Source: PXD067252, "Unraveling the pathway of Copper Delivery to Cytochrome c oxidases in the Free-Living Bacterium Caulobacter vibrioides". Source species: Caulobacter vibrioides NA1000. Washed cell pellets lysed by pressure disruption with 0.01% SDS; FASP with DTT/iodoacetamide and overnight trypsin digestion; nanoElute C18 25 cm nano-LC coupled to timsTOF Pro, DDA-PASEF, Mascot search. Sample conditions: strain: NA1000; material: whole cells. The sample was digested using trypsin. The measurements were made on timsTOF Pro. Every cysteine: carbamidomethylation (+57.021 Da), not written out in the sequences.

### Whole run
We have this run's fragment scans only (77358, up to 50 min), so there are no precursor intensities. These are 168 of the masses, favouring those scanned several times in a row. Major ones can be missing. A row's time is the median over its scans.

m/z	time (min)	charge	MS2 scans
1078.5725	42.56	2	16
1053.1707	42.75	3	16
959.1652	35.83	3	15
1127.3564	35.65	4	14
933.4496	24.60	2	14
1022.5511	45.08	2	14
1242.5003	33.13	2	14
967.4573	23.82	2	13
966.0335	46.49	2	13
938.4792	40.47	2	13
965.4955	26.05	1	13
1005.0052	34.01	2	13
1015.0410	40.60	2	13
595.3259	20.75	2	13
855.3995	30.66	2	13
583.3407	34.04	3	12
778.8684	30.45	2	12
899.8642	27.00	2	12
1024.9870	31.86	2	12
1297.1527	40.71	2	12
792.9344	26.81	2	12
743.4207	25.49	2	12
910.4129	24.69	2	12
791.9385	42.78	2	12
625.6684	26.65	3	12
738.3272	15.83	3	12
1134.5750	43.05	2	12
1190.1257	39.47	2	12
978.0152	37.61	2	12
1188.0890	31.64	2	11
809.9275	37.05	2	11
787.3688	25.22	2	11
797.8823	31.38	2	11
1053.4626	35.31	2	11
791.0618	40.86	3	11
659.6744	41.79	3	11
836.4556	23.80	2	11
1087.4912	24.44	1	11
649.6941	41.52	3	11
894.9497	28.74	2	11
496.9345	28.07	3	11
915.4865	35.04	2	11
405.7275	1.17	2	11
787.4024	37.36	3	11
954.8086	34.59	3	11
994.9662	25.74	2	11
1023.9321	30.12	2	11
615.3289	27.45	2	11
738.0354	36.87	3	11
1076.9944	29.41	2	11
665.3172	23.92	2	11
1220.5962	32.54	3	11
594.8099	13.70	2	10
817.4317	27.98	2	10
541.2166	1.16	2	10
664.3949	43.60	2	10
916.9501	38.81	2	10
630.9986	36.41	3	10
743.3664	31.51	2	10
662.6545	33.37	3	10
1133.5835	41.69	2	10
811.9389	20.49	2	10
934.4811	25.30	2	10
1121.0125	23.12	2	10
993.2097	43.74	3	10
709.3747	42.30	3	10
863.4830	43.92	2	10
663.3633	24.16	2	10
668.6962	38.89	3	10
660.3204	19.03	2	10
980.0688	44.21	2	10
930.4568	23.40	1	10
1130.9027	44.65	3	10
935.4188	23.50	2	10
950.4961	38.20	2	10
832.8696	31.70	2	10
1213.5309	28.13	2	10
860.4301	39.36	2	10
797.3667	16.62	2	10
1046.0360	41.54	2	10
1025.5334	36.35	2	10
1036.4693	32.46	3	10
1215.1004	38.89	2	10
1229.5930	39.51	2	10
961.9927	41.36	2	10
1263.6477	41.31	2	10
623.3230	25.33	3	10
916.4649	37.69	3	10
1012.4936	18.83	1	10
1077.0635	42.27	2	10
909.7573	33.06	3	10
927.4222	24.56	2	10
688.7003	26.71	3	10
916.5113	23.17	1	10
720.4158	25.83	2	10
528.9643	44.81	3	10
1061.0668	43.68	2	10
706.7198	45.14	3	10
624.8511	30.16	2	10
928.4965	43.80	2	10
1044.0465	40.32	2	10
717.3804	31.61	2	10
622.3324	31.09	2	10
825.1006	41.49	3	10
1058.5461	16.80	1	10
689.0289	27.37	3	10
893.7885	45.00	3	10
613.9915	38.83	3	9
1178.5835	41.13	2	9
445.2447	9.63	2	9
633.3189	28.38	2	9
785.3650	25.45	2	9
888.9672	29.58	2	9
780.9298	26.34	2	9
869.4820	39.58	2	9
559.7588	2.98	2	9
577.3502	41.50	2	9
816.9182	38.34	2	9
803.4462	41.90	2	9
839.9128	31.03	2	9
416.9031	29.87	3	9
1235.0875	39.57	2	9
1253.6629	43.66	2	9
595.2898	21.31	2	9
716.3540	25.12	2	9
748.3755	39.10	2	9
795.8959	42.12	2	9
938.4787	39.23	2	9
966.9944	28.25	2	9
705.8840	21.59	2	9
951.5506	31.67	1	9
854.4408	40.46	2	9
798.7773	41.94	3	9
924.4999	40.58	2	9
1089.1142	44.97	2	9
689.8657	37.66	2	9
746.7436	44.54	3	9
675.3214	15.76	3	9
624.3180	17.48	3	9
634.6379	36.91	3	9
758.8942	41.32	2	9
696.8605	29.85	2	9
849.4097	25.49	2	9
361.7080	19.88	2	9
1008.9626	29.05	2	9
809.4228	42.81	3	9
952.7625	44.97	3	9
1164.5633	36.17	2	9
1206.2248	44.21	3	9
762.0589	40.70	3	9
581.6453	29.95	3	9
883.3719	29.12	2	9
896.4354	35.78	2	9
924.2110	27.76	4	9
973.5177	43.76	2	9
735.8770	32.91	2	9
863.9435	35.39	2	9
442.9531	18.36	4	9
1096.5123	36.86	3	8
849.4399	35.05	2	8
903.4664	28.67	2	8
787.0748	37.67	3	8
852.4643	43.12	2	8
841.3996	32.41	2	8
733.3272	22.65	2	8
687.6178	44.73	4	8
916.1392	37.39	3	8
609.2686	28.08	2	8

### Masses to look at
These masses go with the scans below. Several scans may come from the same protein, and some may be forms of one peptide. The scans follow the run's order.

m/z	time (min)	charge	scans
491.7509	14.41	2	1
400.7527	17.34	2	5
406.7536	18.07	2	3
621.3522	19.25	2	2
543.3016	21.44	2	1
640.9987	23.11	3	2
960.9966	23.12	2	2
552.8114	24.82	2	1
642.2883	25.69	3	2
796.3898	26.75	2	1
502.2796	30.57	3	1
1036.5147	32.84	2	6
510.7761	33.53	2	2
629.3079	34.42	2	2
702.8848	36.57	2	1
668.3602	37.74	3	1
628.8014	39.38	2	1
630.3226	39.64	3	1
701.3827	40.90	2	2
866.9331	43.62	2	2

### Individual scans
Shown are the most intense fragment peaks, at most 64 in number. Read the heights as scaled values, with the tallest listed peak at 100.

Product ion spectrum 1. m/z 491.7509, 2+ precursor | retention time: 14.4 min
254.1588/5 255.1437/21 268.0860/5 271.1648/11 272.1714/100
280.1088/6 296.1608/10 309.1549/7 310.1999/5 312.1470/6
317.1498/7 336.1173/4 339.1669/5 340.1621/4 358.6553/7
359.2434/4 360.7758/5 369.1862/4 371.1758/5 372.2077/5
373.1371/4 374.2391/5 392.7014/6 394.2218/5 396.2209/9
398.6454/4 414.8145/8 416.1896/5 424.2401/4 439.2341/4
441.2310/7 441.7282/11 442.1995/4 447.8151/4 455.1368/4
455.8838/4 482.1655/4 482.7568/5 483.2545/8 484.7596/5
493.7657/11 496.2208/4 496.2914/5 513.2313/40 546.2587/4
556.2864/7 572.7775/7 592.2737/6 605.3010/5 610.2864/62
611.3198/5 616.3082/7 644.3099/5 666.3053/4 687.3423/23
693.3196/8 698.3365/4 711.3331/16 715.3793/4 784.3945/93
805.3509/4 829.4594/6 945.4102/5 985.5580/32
Sequence: TPPAASADPR - near certain
Explained peaks: 272.1714 y2, 616.3082 y6, 687.3423 y7, 784.3945 y8, 392.7014 y8++, 441.2310 y9++, 296.1608 b3, 711.3331 b8, 255.1437 y2-NH3, 369.1862 y3-H2O, 693.3196 b8-H2O, 513.2313 internal-PAASAD

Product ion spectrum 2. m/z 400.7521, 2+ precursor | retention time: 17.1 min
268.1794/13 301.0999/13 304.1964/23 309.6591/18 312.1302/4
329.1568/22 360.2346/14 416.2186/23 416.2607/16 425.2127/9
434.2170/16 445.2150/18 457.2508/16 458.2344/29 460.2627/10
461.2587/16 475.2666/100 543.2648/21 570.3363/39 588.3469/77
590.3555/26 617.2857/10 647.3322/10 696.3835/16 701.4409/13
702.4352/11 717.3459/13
Sequence: LVLDGKR - likely
Explained peaks: 360.2346 y3, 475.2666 y4, 588.3469 y5, 457.2508 y4-H2O, 458.2344 y4-NH3, 570.3363 y5-H2O

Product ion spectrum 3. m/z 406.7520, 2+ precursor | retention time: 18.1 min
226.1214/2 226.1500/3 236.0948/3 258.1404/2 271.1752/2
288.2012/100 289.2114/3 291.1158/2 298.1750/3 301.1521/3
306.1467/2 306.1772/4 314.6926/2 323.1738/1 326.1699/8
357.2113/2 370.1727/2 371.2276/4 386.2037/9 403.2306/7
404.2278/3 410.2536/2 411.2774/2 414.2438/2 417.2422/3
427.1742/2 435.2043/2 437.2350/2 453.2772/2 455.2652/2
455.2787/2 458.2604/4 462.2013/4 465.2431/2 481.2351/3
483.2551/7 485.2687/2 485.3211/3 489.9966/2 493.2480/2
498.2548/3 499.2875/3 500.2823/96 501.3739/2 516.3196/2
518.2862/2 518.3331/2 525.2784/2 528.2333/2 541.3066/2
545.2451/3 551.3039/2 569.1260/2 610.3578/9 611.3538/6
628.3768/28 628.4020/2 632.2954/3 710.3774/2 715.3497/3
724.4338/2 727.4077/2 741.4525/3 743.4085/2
Sequence: ALKPDIR - near certain
Explained peaks: 288.2012 y2, 403.2306 y3, 500.2823 y4, 628.3768 y5, 314.6926 y5++, 741.4525 y6, 371.2276 y6++, 271.1752 y2-NH3, 386.2037 y3-NH3, 483.2551 y4-NH3, 610.3578 y5-H2O, 611.3538 y5-NH3, 306.1772 y5-NH3++, 724.4338 y6-NH3, 326.1699 internal-PDI

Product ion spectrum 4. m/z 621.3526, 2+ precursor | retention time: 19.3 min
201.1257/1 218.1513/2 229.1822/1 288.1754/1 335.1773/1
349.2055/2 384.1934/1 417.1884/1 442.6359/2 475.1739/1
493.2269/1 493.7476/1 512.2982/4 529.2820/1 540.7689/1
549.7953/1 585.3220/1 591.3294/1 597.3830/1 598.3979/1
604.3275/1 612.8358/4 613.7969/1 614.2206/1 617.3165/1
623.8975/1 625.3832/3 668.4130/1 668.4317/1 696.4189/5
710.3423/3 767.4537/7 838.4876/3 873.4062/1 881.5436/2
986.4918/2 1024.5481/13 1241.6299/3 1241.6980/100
Sequence: RVAGQLAAAADAK - near certain
Explained peaks: 218.1513 y2, 617.3165 y7, 512.2982 b5, 625.3832 b6, 696.4189 b7, 767.4537 b8, 838.4876 b9, 1024.5481 b11, 201.1257 y2-NH3, 597.3830 a6, 612.8358 precursor-NH3++, 1241.6980 precursor

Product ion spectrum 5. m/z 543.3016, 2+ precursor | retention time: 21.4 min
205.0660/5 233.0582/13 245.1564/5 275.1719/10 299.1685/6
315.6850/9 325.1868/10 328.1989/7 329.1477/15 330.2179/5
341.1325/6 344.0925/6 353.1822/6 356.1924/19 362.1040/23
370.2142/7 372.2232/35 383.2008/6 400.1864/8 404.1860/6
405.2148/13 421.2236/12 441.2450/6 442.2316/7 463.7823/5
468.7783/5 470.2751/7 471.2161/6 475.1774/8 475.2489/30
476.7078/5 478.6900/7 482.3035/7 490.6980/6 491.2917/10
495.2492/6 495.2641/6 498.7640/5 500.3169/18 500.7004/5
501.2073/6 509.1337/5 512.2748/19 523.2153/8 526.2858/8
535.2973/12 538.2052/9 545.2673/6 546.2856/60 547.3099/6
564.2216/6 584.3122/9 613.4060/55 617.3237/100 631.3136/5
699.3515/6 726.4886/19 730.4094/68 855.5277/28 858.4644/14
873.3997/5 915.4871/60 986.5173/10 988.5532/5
Sequence: VAGQLAAAADAK - near certain
Explained peaks: 475.2489 y5, 546.2856 y6, 617.3237 y7, 730.4094 y8, 858.4644 y9, 915.4871 y10, 986.5173 y11, 356.1924 b4, 421.2236 y9-NH3++, 328.1989 a4, 299.1685 internal-GQL

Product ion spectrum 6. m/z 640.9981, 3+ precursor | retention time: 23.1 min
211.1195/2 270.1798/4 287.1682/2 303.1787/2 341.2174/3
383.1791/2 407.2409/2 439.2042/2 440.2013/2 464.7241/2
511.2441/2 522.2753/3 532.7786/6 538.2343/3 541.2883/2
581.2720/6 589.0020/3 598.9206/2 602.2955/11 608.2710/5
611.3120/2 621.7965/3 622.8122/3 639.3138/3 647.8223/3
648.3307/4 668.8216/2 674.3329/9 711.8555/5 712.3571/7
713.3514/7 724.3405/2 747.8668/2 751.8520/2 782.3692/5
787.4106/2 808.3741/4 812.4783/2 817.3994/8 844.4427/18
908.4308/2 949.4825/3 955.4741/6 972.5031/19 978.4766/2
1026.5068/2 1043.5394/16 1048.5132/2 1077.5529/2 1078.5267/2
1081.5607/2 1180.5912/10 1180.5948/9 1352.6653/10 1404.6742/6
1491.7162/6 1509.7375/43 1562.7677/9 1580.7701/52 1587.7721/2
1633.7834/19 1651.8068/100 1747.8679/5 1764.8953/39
Sequence: GVIAASAGNHAQGLAYHGAR - near certain
Explained peaks: 303.1787 y3, 674.3329 y6, 787.4106 y7, 844.4427 y8, 972.5031 y9, 1043.5394 y10, 522.2753 y10++, 1180.5948 y11, 647.8223 y12++, 711.8555 y14++, 1509.7375 y15, 1580.7701 y16, 1651.8068 y17, 1764.8953 y18, 270.1798 b3, 341.2174 b4, 949.4825 b11, 1077.5529 b12, 955.4741 y9-NH3, 1026.5068 y10-NH3, 639.3138 y12-NH3++, 1491.7162 y15-H2O, 1562.7677 y16-H2O, 782.3692 y16-NH3++, 1633.7834 y17-H2O, 817.3994 y17-H2O++, 1747.8679 y18-NH3, 712.3571 y14++ M+1

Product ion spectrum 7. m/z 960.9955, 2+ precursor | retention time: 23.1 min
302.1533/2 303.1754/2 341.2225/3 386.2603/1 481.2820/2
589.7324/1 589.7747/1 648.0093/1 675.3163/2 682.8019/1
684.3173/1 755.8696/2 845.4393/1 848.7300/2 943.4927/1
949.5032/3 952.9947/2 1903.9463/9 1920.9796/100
The same neutral mass as scan 6, in a different charge state and at about the same time. Shared peaks include scan 6's b4, b11 and y3.
Sequence: GVIAASAGNHAQGLAYHGAR - toss-up
Explained peaks: 303.1754 y3, 341.2225 b4, 949.5032 b11, 481.2820 b6-H2O, 1920.9796 precursor

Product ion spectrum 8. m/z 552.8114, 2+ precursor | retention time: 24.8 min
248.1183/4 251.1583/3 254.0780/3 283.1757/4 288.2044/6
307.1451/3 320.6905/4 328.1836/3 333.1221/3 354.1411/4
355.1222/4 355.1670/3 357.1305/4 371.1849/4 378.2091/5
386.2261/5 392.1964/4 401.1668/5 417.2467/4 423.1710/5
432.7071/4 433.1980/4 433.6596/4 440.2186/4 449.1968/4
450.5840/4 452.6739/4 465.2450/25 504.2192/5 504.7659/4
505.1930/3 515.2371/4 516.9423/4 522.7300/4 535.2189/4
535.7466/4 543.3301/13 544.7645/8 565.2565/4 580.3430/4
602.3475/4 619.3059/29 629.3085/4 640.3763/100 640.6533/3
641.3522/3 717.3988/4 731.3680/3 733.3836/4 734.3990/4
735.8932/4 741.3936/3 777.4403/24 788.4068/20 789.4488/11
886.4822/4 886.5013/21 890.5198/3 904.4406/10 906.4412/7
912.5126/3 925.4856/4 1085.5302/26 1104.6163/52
Sequence: DVIHPPATVR - very likely
Explained peaks: 543.3301 y5, 640.3763 y6, 320.6905 y6++, 777.4403 y7, 890.5198 y8, 328.1836 b3, 465.2450 b4, 641.3522 b6-H2O, 1104.6163 precursor

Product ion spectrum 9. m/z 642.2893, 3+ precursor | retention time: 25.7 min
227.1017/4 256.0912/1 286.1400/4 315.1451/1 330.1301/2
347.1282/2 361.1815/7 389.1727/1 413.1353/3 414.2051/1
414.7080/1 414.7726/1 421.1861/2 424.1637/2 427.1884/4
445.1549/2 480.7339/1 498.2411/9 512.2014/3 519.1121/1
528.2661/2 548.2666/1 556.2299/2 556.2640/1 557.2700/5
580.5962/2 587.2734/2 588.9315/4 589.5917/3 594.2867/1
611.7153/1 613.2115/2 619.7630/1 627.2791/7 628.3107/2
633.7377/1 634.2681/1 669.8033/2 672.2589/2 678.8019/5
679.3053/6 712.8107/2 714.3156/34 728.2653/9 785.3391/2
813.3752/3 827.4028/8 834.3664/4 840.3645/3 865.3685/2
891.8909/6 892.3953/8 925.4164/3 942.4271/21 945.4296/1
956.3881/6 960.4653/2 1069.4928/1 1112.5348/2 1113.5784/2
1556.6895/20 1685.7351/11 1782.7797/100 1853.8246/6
Sequence: AAPEAEEDGLDISEHGER - near certain
Explained peaks: 361.1815 y3, 498.2411 y4, 627.2791 y5, 714.3156 y6, 827.4028 y7, 414.2051 y7++, 942.4271 y8, 528.2661 y9++, 1112.5348 y10, 678.8019 y12++, 1556.6895 y14, 1685.7351 y15, 1782.7797 y16, 891.8909 y16++, 1853.8246 y17, 925.4164 y8-NH3, 548.2666 y10-NH3++, 669.8033 y12-H2O++, 834.3664 y15-H2O++, 227.1017 internal-PE, 286.1400 internal-DGL, 330.1301 internal-EAE, 445.1549 internal-AEED, 679.3053 y12++ M+1, 892.3953 y16++ M+1

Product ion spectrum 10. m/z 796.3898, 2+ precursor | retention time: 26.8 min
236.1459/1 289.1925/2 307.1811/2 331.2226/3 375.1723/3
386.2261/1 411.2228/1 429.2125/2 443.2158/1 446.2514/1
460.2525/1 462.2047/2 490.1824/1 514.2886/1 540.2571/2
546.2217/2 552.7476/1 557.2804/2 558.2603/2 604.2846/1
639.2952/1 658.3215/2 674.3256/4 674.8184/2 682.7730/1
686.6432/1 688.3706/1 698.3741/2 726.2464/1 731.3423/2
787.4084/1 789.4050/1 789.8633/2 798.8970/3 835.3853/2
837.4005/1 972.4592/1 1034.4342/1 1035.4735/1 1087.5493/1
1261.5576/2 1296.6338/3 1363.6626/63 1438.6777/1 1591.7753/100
Sequence: IDPNYLATEEDRR - very likely
Explained peaks: 331.2226 y2, 446.2514 y3, 1363.6626 y11, 787.4084 b7, 1261.5576 b11, 429.2125 y3-NH3, 557.2804 y4-H2O, 558.2603 y4-NH3, 972.4592 y8-NH3, 731.3423 y12-NH3++, 1591.7753 precursor, 375.1723 internal-PNY

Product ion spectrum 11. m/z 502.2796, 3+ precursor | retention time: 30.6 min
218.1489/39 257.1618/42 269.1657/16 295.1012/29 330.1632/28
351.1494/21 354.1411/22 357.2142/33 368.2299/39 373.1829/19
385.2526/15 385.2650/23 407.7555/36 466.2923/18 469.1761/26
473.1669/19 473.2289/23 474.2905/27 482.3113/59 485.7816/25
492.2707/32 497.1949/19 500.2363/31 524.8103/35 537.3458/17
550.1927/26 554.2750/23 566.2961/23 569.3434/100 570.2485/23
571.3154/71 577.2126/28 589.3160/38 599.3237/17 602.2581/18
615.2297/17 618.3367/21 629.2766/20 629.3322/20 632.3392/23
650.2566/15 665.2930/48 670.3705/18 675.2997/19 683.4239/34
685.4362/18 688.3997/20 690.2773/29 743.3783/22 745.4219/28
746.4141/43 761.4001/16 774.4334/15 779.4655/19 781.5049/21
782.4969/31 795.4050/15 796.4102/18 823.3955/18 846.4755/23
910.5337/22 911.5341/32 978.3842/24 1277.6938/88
Sequence: NITEHEVISPPLR - very likely
Explained peaks: 385.2526 y3, 482.3113 y4, 569.3434 y5, 781.5049 y7, 910.5337 y8, 1277.6938 y11, 823.3955 b7, 368.2299 y3-NH3, 795.4050 a7

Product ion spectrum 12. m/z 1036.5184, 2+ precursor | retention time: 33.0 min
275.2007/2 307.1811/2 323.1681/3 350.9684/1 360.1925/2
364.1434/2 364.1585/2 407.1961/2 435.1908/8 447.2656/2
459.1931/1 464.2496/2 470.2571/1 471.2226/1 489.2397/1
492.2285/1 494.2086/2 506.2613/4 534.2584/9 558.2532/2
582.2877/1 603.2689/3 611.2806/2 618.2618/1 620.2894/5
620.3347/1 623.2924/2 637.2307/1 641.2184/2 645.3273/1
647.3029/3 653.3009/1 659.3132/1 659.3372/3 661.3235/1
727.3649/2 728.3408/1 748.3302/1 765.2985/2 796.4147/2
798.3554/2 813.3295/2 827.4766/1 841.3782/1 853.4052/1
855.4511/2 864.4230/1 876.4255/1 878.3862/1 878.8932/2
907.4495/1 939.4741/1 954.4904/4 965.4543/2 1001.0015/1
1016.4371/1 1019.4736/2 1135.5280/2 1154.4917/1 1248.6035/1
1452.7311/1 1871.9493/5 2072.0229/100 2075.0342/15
Sequence: not identified

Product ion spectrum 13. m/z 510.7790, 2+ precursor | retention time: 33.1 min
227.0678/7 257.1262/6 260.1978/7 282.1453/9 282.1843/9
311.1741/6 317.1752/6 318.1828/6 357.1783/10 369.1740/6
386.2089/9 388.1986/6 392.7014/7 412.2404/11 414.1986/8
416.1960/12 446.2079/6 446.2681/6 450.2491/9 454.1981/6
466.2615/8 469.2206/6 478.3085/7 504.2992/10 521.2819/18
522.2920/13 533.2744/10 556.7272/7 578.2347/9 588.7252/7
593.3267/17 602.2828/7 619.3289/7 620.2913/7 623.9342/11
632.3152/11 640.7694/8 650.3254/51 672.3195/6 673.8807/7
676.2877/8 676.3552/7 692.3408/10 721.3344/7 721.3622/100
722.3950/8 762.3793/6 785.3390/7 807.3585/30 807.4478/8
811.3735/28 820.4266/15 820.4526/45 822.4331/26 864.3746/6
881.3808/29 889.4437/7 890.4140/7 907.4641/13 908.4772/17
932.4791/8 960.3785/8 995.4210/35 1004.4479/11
Sequence: LSVAEAFQR - near certain
Explained peaks: 450.2491 y3, 521.2819 y4, 650.3254 y5, 721.3622 y6, 820.4266 y7, 907.4641 y8, 632.3152 y5-H2O, 889.4437 y8-H2O, 282.1843 b3-H2O

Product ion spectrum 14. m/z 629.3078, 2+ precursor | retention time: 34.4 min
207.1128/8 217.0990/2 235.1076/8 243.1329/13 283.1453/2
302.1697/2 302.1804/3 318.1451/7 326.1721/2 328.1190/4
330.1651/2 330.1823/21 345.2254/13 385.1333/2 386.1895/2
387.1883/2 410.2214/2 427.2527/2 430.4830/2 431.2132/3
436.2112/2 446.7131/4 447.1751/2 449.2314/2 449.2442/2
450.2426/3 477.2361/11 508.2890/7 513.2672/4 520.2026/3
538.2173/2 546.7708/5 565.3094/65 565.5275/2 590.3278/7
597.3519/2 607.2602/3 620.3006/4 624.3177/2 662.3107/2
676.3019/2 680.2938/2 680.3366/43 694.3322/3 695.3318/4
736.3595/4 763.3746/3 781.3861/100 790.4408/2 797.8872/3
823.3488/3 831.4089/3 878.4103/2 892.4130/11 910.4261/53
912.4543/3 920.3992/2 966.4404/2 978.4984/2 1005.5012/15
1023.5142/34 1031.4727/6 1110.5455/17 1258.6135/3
Sequence: FSLETDGYAVR - near certain
Explained peaks: 345.2254 y3, 508.2890 y4, 565.3094 y5, 680.3366 y6, 781.3861 y7, 910.4261 y8, 1023.5142 y9, 1110.5455 y10, 235.1076 b2, 477.2361 b4, 763.3746 y7-H2O, 892.4130 y8-H2O, 446.7131 y8-H2O++, 1005.5012 y9-H2O, 546.7708 y10-H2O++, 217.0990 b2-H2O, 330.1823 b3-H2O, 207.1128 a2, 449.2442 a4, 620.3006 precursor-H2O++, 243.1329 internal-LE, 330.1651 internal-SLE, 431.2132 internal-SLET

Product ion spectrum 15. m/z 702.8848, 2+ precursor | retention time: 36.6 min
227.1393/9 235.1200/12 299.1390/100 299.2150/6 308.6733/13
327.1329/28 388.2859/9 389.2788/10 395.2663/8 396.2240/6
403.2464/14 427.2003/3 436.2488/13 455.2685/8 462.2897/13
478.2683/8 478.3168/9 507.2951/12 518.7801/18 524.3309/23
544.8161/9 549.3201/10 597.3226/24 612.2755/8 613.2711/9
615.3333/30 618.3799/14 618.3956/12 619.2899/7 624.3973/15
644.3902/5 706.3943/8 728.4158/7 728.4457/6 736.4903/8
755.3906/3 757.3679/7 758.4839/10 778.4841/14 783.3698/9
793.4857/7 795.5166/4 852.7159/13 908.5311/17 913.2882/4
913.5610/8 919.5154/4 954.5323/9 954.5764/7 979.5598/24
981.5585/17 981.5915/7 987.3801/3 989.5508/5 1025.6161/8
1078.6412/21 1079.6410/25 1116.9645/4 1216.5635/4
Sequence: YYVADGLVHIVR - near certain
Explained peaks: 524.3309 y4, 736.4903 y6, 908.5311 y8, 979.5598 y9, 1078.6412 y10, 327.1329 b2, 612.2755 b5, 507.2951 y4-NH3, 299.1390 a2, 1079.6410 y10 M+1

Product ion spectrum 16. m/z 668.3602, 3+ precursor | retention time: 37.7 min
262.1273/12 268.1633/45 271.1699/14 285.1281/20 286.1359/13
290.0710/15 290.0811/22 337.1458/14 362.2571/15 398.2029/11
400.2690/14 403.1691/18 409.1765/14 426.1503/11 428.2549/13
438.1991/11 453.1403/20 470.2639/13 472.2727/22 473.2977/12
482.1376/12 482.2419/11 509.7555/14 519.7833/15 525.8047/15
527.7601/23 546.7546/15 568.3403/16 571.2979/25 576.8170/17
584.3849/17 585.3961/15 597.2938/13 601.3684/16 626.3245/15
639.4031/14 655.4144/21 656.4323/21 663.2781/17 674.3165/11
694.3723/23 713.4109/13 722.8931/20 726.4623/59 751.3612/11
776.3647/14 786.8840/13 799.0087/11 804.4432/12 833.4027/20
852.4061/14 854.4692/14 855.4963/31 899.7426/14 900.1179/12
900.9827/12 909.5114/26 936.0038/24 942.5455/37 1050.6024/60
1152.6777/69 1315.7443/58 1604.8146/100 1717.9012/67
Sequence: ATILCEYPISEAALARPK - near certain
Explained peaks: 400.2690 y3, 584.3849 y5, 655.4144 y6, 726.4623 y7, 855.4963 y8, 428.2549 y8++, 942.5455 y9, 1152.6777 y11, 1315.7443 y12, 722.8931 y13++, 1604.8146 y14, 1717.9012 y15, 268.1633 b3-H2O, 833.4027 b7-H2O, 290.0811 internal-CE

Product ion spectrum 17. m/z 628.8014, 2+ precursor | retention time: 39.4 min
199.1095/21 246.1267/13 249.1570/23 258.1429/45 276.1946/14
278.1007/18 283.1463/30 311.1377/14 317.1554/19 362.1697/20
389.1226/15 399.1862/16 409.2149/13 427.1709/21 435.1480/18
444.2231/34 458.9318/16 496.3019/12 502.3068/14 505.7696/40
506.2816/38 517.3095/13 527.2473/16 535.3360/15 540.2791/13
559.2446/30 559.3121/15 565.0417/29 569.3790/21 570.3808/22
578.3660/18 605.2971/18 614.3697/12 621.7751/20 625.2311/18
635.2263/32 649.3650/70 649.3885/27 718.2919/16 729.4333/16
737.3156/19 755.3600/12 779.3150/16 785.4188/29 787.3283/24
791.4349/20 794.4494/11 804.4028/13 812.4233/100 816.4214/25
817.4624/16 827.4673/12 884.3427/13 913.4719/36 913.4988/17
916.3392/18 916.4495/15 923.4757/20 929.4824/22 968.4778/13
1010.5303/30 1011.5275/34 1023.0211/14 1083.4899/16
Sequence: DMPTYFEVVR - near certain
Explained peaks: 502.3068 y4, 649.3650 y5, 812.4233 y6, 913.4719 y7, 1010.5303 y8, 505.7696 y8++, 884.3427 b7, 427.1709 b4-H2O, 362.1697 internal-PTY, 1011.5275 y8 M+1

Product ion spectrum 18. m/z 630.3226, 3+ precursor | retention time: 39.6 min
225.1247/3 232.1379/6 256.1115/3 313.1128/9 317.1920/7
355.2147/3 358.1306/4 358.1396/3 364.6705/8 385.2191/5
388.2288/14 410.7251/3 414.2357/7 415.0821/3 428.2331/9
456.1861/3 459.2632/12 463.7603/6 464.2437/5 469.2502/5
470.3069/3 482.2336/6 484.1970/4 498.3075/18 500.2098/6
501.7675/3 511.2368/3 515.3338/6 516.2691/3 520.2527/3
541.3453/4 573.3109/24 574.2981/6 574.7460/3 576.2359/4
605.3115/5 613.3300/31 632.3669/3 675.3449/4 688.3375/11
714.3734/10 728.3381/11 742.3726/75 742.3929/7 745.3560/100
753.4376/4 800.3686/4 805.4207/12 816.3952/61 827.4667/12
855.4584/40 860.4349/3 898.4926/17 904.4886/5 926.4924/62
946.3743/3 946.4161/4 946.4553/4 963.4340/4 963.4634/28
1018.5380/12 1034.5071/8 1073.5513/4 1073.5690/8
Sequence: RDIIDEIAFAGDNAAAAR - near certain
Explained peaks: 317.1920 y3, 388.2288 y4, 459.2632 y5, 573.3109 y6, 688.3375 y7, 745.3560 y8, 816.3952 y9, 963.4634 y10, 482.2336 y10++, 1034.5071 y11, 574.2981 y12++, 385.2191 b3, 498.3075 b4, 613.3300 b5, 742.3726 b6, 855.4584 b7, 428.2331 b7++, 926.4924 b8, 1073.5690 b9, 728.3381 y8-NH3, 364.6705 y8-NH3++, 470.3069 a4, 714.3734 a6, 827.4667 a7, 898.4926 a8

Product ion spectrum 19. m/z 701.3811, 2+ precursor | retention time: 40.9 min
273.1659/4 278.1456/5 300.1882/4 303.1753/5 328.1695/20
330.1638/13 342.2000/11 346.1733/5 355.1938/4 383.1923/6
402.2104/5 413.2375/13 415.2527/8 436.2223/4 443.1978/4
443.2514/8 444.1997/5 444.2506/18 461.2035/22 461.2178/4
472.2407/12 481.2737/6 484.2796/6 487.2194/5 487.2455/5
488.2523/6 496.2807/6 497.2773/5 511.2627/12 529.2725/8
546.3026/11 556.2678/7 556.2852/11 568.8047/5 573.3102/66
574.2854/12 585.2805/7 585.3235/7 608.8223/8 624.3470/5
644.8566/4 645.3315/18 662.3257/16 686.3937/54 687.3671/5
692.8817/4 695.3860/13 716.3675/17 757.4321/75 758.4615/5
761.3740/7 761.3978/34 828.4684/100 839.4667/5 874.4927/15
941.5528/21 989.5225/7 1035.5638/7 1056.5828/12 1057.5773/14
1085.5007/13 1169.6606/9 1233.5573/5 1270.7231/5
Sequence: MTLDLAAIQAAAGR - near certain
Explained peaks: 303.1753 y3, 573.3102 y6, 686.3937 y7, 757.4321 y8, 828.4684 y9, 941.5528 y10, 1056.5828 y11, 1169.6606 y12, 1270.7231 y13, 346.1733 b3, 461.2035 b4, 574.2854 b5, 645.3315 b6, 716.3675 b7, 328.1695 b3-H2O, 443.1978 b4-H2O, 556.2852 b5-H2O, 330.1638 internal-TLD, 342.2000 internal-LDL, 413.2375 internal-LDLA, 443.2514 internal-TLDL, 1057.5773 y11 M+1

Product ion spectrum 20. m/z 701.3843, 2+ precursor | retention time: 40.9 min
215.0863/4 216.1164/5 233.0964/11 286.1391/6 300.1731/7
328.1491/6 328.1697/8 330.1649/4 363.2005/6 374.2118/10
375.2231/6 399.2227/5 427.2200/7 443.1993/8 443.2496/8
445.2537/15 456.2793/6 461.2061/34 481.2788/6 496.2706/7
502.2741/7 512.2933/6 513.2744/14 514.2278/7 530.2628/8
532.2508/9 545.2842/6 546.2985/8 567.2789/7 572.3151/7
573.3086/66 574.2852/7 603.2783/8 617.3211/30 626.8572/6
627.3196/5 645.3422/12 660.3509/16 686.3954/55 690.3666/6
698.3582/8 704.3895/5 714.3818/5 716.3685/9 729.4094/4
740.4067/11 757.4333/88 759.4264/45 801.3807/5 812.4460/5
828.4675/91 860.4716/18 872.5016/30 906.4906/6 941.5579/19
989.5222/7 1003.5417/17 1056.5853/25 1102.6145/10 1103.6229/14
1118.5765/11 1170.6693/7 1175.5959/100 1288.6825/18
The same precursor as scan 19 and at about the same time. Shared peaks include scan 19's b5, b7, y6, y7, y8, y9, y10 and y11.
Sequence: MTLDLAAIQAAAGR - near certain
Explained peaks: 374.2118 y4, 445.2537 y5, 573.3086 y6, 686.3954 y7, 757.4333 y8, 828.4675 y9, 941.5579 y10, 1056.5853 y11, 233.0964 b2, 461.2061 b4, 574.2852 b5, 716.3685 b7, 740.4067 y8-NH3, 626.8572 y13-H2O++, 215.0863 b2-H2O, 328.1697 b3-H2O, 443.1993 b4-H2O, 627.3196 b6-H2O, 698.3582 b7-H2O, 546.2985 a5, 330.1649 internal-TLD, 443.2496 internal-TLDL
Another precursor seems to contribute: ILGDMLVEGVVEK/2 at m/z 701.39, with 375.2231 y3, 399.2227 b4, 530.2628 b5, 759.4264 y7, 1118.5765 y10, 1175.5959 y11, 1288.6825 y12

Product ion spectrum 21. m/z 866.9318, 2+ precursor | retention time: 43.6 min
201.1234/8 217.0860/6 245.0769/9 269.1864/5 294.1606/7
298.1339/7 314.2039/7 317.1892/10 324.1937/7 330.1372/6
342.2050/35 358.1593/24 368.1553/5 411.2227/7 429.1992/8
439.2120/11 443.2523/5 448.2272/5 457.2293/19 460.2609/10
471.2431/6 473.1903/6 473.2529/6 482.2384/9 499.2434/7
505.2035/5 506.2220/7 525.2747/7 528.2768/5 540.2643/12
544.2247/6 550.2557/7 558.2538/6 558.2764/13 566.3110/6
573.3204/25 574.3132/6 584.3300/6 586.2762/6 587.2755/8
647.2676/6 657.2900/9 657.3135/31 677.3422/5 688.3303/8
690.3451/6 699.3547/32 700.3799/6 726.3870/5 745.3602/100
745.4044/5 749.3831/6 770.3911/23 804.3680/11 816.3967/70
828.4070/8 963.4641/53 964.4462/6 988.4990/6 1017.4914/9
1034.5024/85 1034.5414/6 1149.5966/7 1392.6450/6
Compared with scan 18, this peptide measures about 156.10 Da lighter. Recurring here: that scan's y3, y6, y7, y8, y9, y10, y10++ and y11. Shifted by that mass: that scan's b4 to 342.2050 (b3 here), b5 to 457.2293 (b4 here), b6 to 586.2762 (b5 here), b7 to 699.3547 (b6 here), b8 to 770.3911 (b7 here).
Sequence: DIIDEIAFAGDNAAAAR - near certain
Explained peaks: 317.1892 y3, 573.3204 y6, 688.3303 y7, 745.3602 y8, 816.3967 y9, 963.4641 y10, 482.2384 y10++, 1034.5024 y11, 342.2050 b3, 457.2293 b4, 586.2762 b5, 699.3547 b6, 770.3911 b7, 988.4990 b9, 1017.4914 y11-NH3, 324.1937 b3-H2O, 439.2120 b4-H2O, 201.1234 a2, 314.2039 a3, 558.2764 a5, 245.0769 internal-DE, 358.1593 internal-IDE, 429.1992 internal-DEIA, 471.2431 internal-IIDE

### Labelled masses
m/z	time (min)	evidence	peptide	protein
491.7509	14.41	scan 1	TPPAASADPR	Lumazine-bd-2 family protein (A0A0H3CBB5)
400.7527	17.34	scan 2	LVLDGKR (uncertain)	a variant or close relative of GMC family oxidoreductase (A0A0H3C713), if the peptide is right
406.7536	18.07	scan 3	ALKPDIR	L-threonine dehydratase catabolic TdcB (A0A0H3CE74)
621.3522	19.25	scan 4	RVAGQLAAAADAK	zitP
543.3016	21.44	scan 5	VAGQLAAAADAK	zitP
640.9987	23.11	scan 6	GVIAASAGNHAQGLAYHGAR	L-threonine dehydratase catabolic TdcB (A0A0H3CE74)
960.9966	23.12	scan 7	GVIAASAGNHAQGLAYHGAR (uncertain)	L-threonine dehydratase catabolic TdcB (A0A0H3CE74), if the peptide is right
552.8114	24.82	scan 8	DVIHPPATVR	Esterase lipase family protein (A0A0H3CDN8)
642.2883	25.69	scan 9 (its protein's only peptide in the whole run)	AAPEAEEDGLDISEHGER	Ammonium transporter (A0A0H3C797) (rests on one peptide)
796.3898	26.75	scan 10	IDPNYLATEEDRR	GMC family oxidoreductase (A0A0H3C713)
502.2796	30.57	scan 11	NITEHEVISPPLR	zitP
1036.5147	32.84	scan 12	unknown	-
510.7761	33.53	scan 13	LSVAEAFQR	Lysyl-tRNA synthetase (A0A0H3C7Q6)
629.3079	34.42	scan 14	FSLETDGYAVR	fixT
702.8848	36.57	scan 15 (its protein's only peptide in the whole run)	YYVADGLVHIVR	relE2 (rests on one peptide)
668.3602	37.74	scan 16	ATILCEYPISEAALARPK	Lysyl-tRNA synthetase (A0A0H3C7Q6)
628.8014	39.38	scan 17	DMPTYFEVVR	Lumazine-bd-2 family protein (A0A0H3CBB5)
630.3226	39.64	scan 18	RDIIDEIAFAGDNAAAAR	Lumazine-bd-2 family protein (A0A0H3CBB5)
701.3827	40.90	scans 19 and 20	MTLDLAAIQAAAGR	L-threonine dehydratase catabolic TdcB (A0A0H3CE74)
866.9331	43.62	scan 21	DIIDEIAFAGDNAAAAR	Lumazine-bd-2 family protein (A0A0H3CBB5)

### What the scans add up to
- Scans 1, 17, 18 and 21: 4 peptides of Lumazine-bd-2 family protein (CCNA_03069, A0A0H3CBB5). These scans cover residues 48-57 and 60-87 of its 123 residues.
- Scans 3, 6, 19 and 20: 3 peptides of L-threonine dehydratase catabolic TdcB (CCNA_03750, A0A0H3CE74). These scans cover residues 1-14, 71-90 and 192-198 of its 400 residues. Scan 7 may belong here too.
- Scans 4, 5 and 11: 3 peptides of Zinc-finger pilus regulatory protein ZitP (zitP, A0A0H3CAB7). These scans cover residues 192-204 and 214-226 of its 319 residues.
- Scans 13 and 16: 2 peptides of Lysyl-tRNA synthetase (CCNA_00757, A0A0H3C7Q6). These scans cover residues 171-179 and 238-255 of its 352 residues.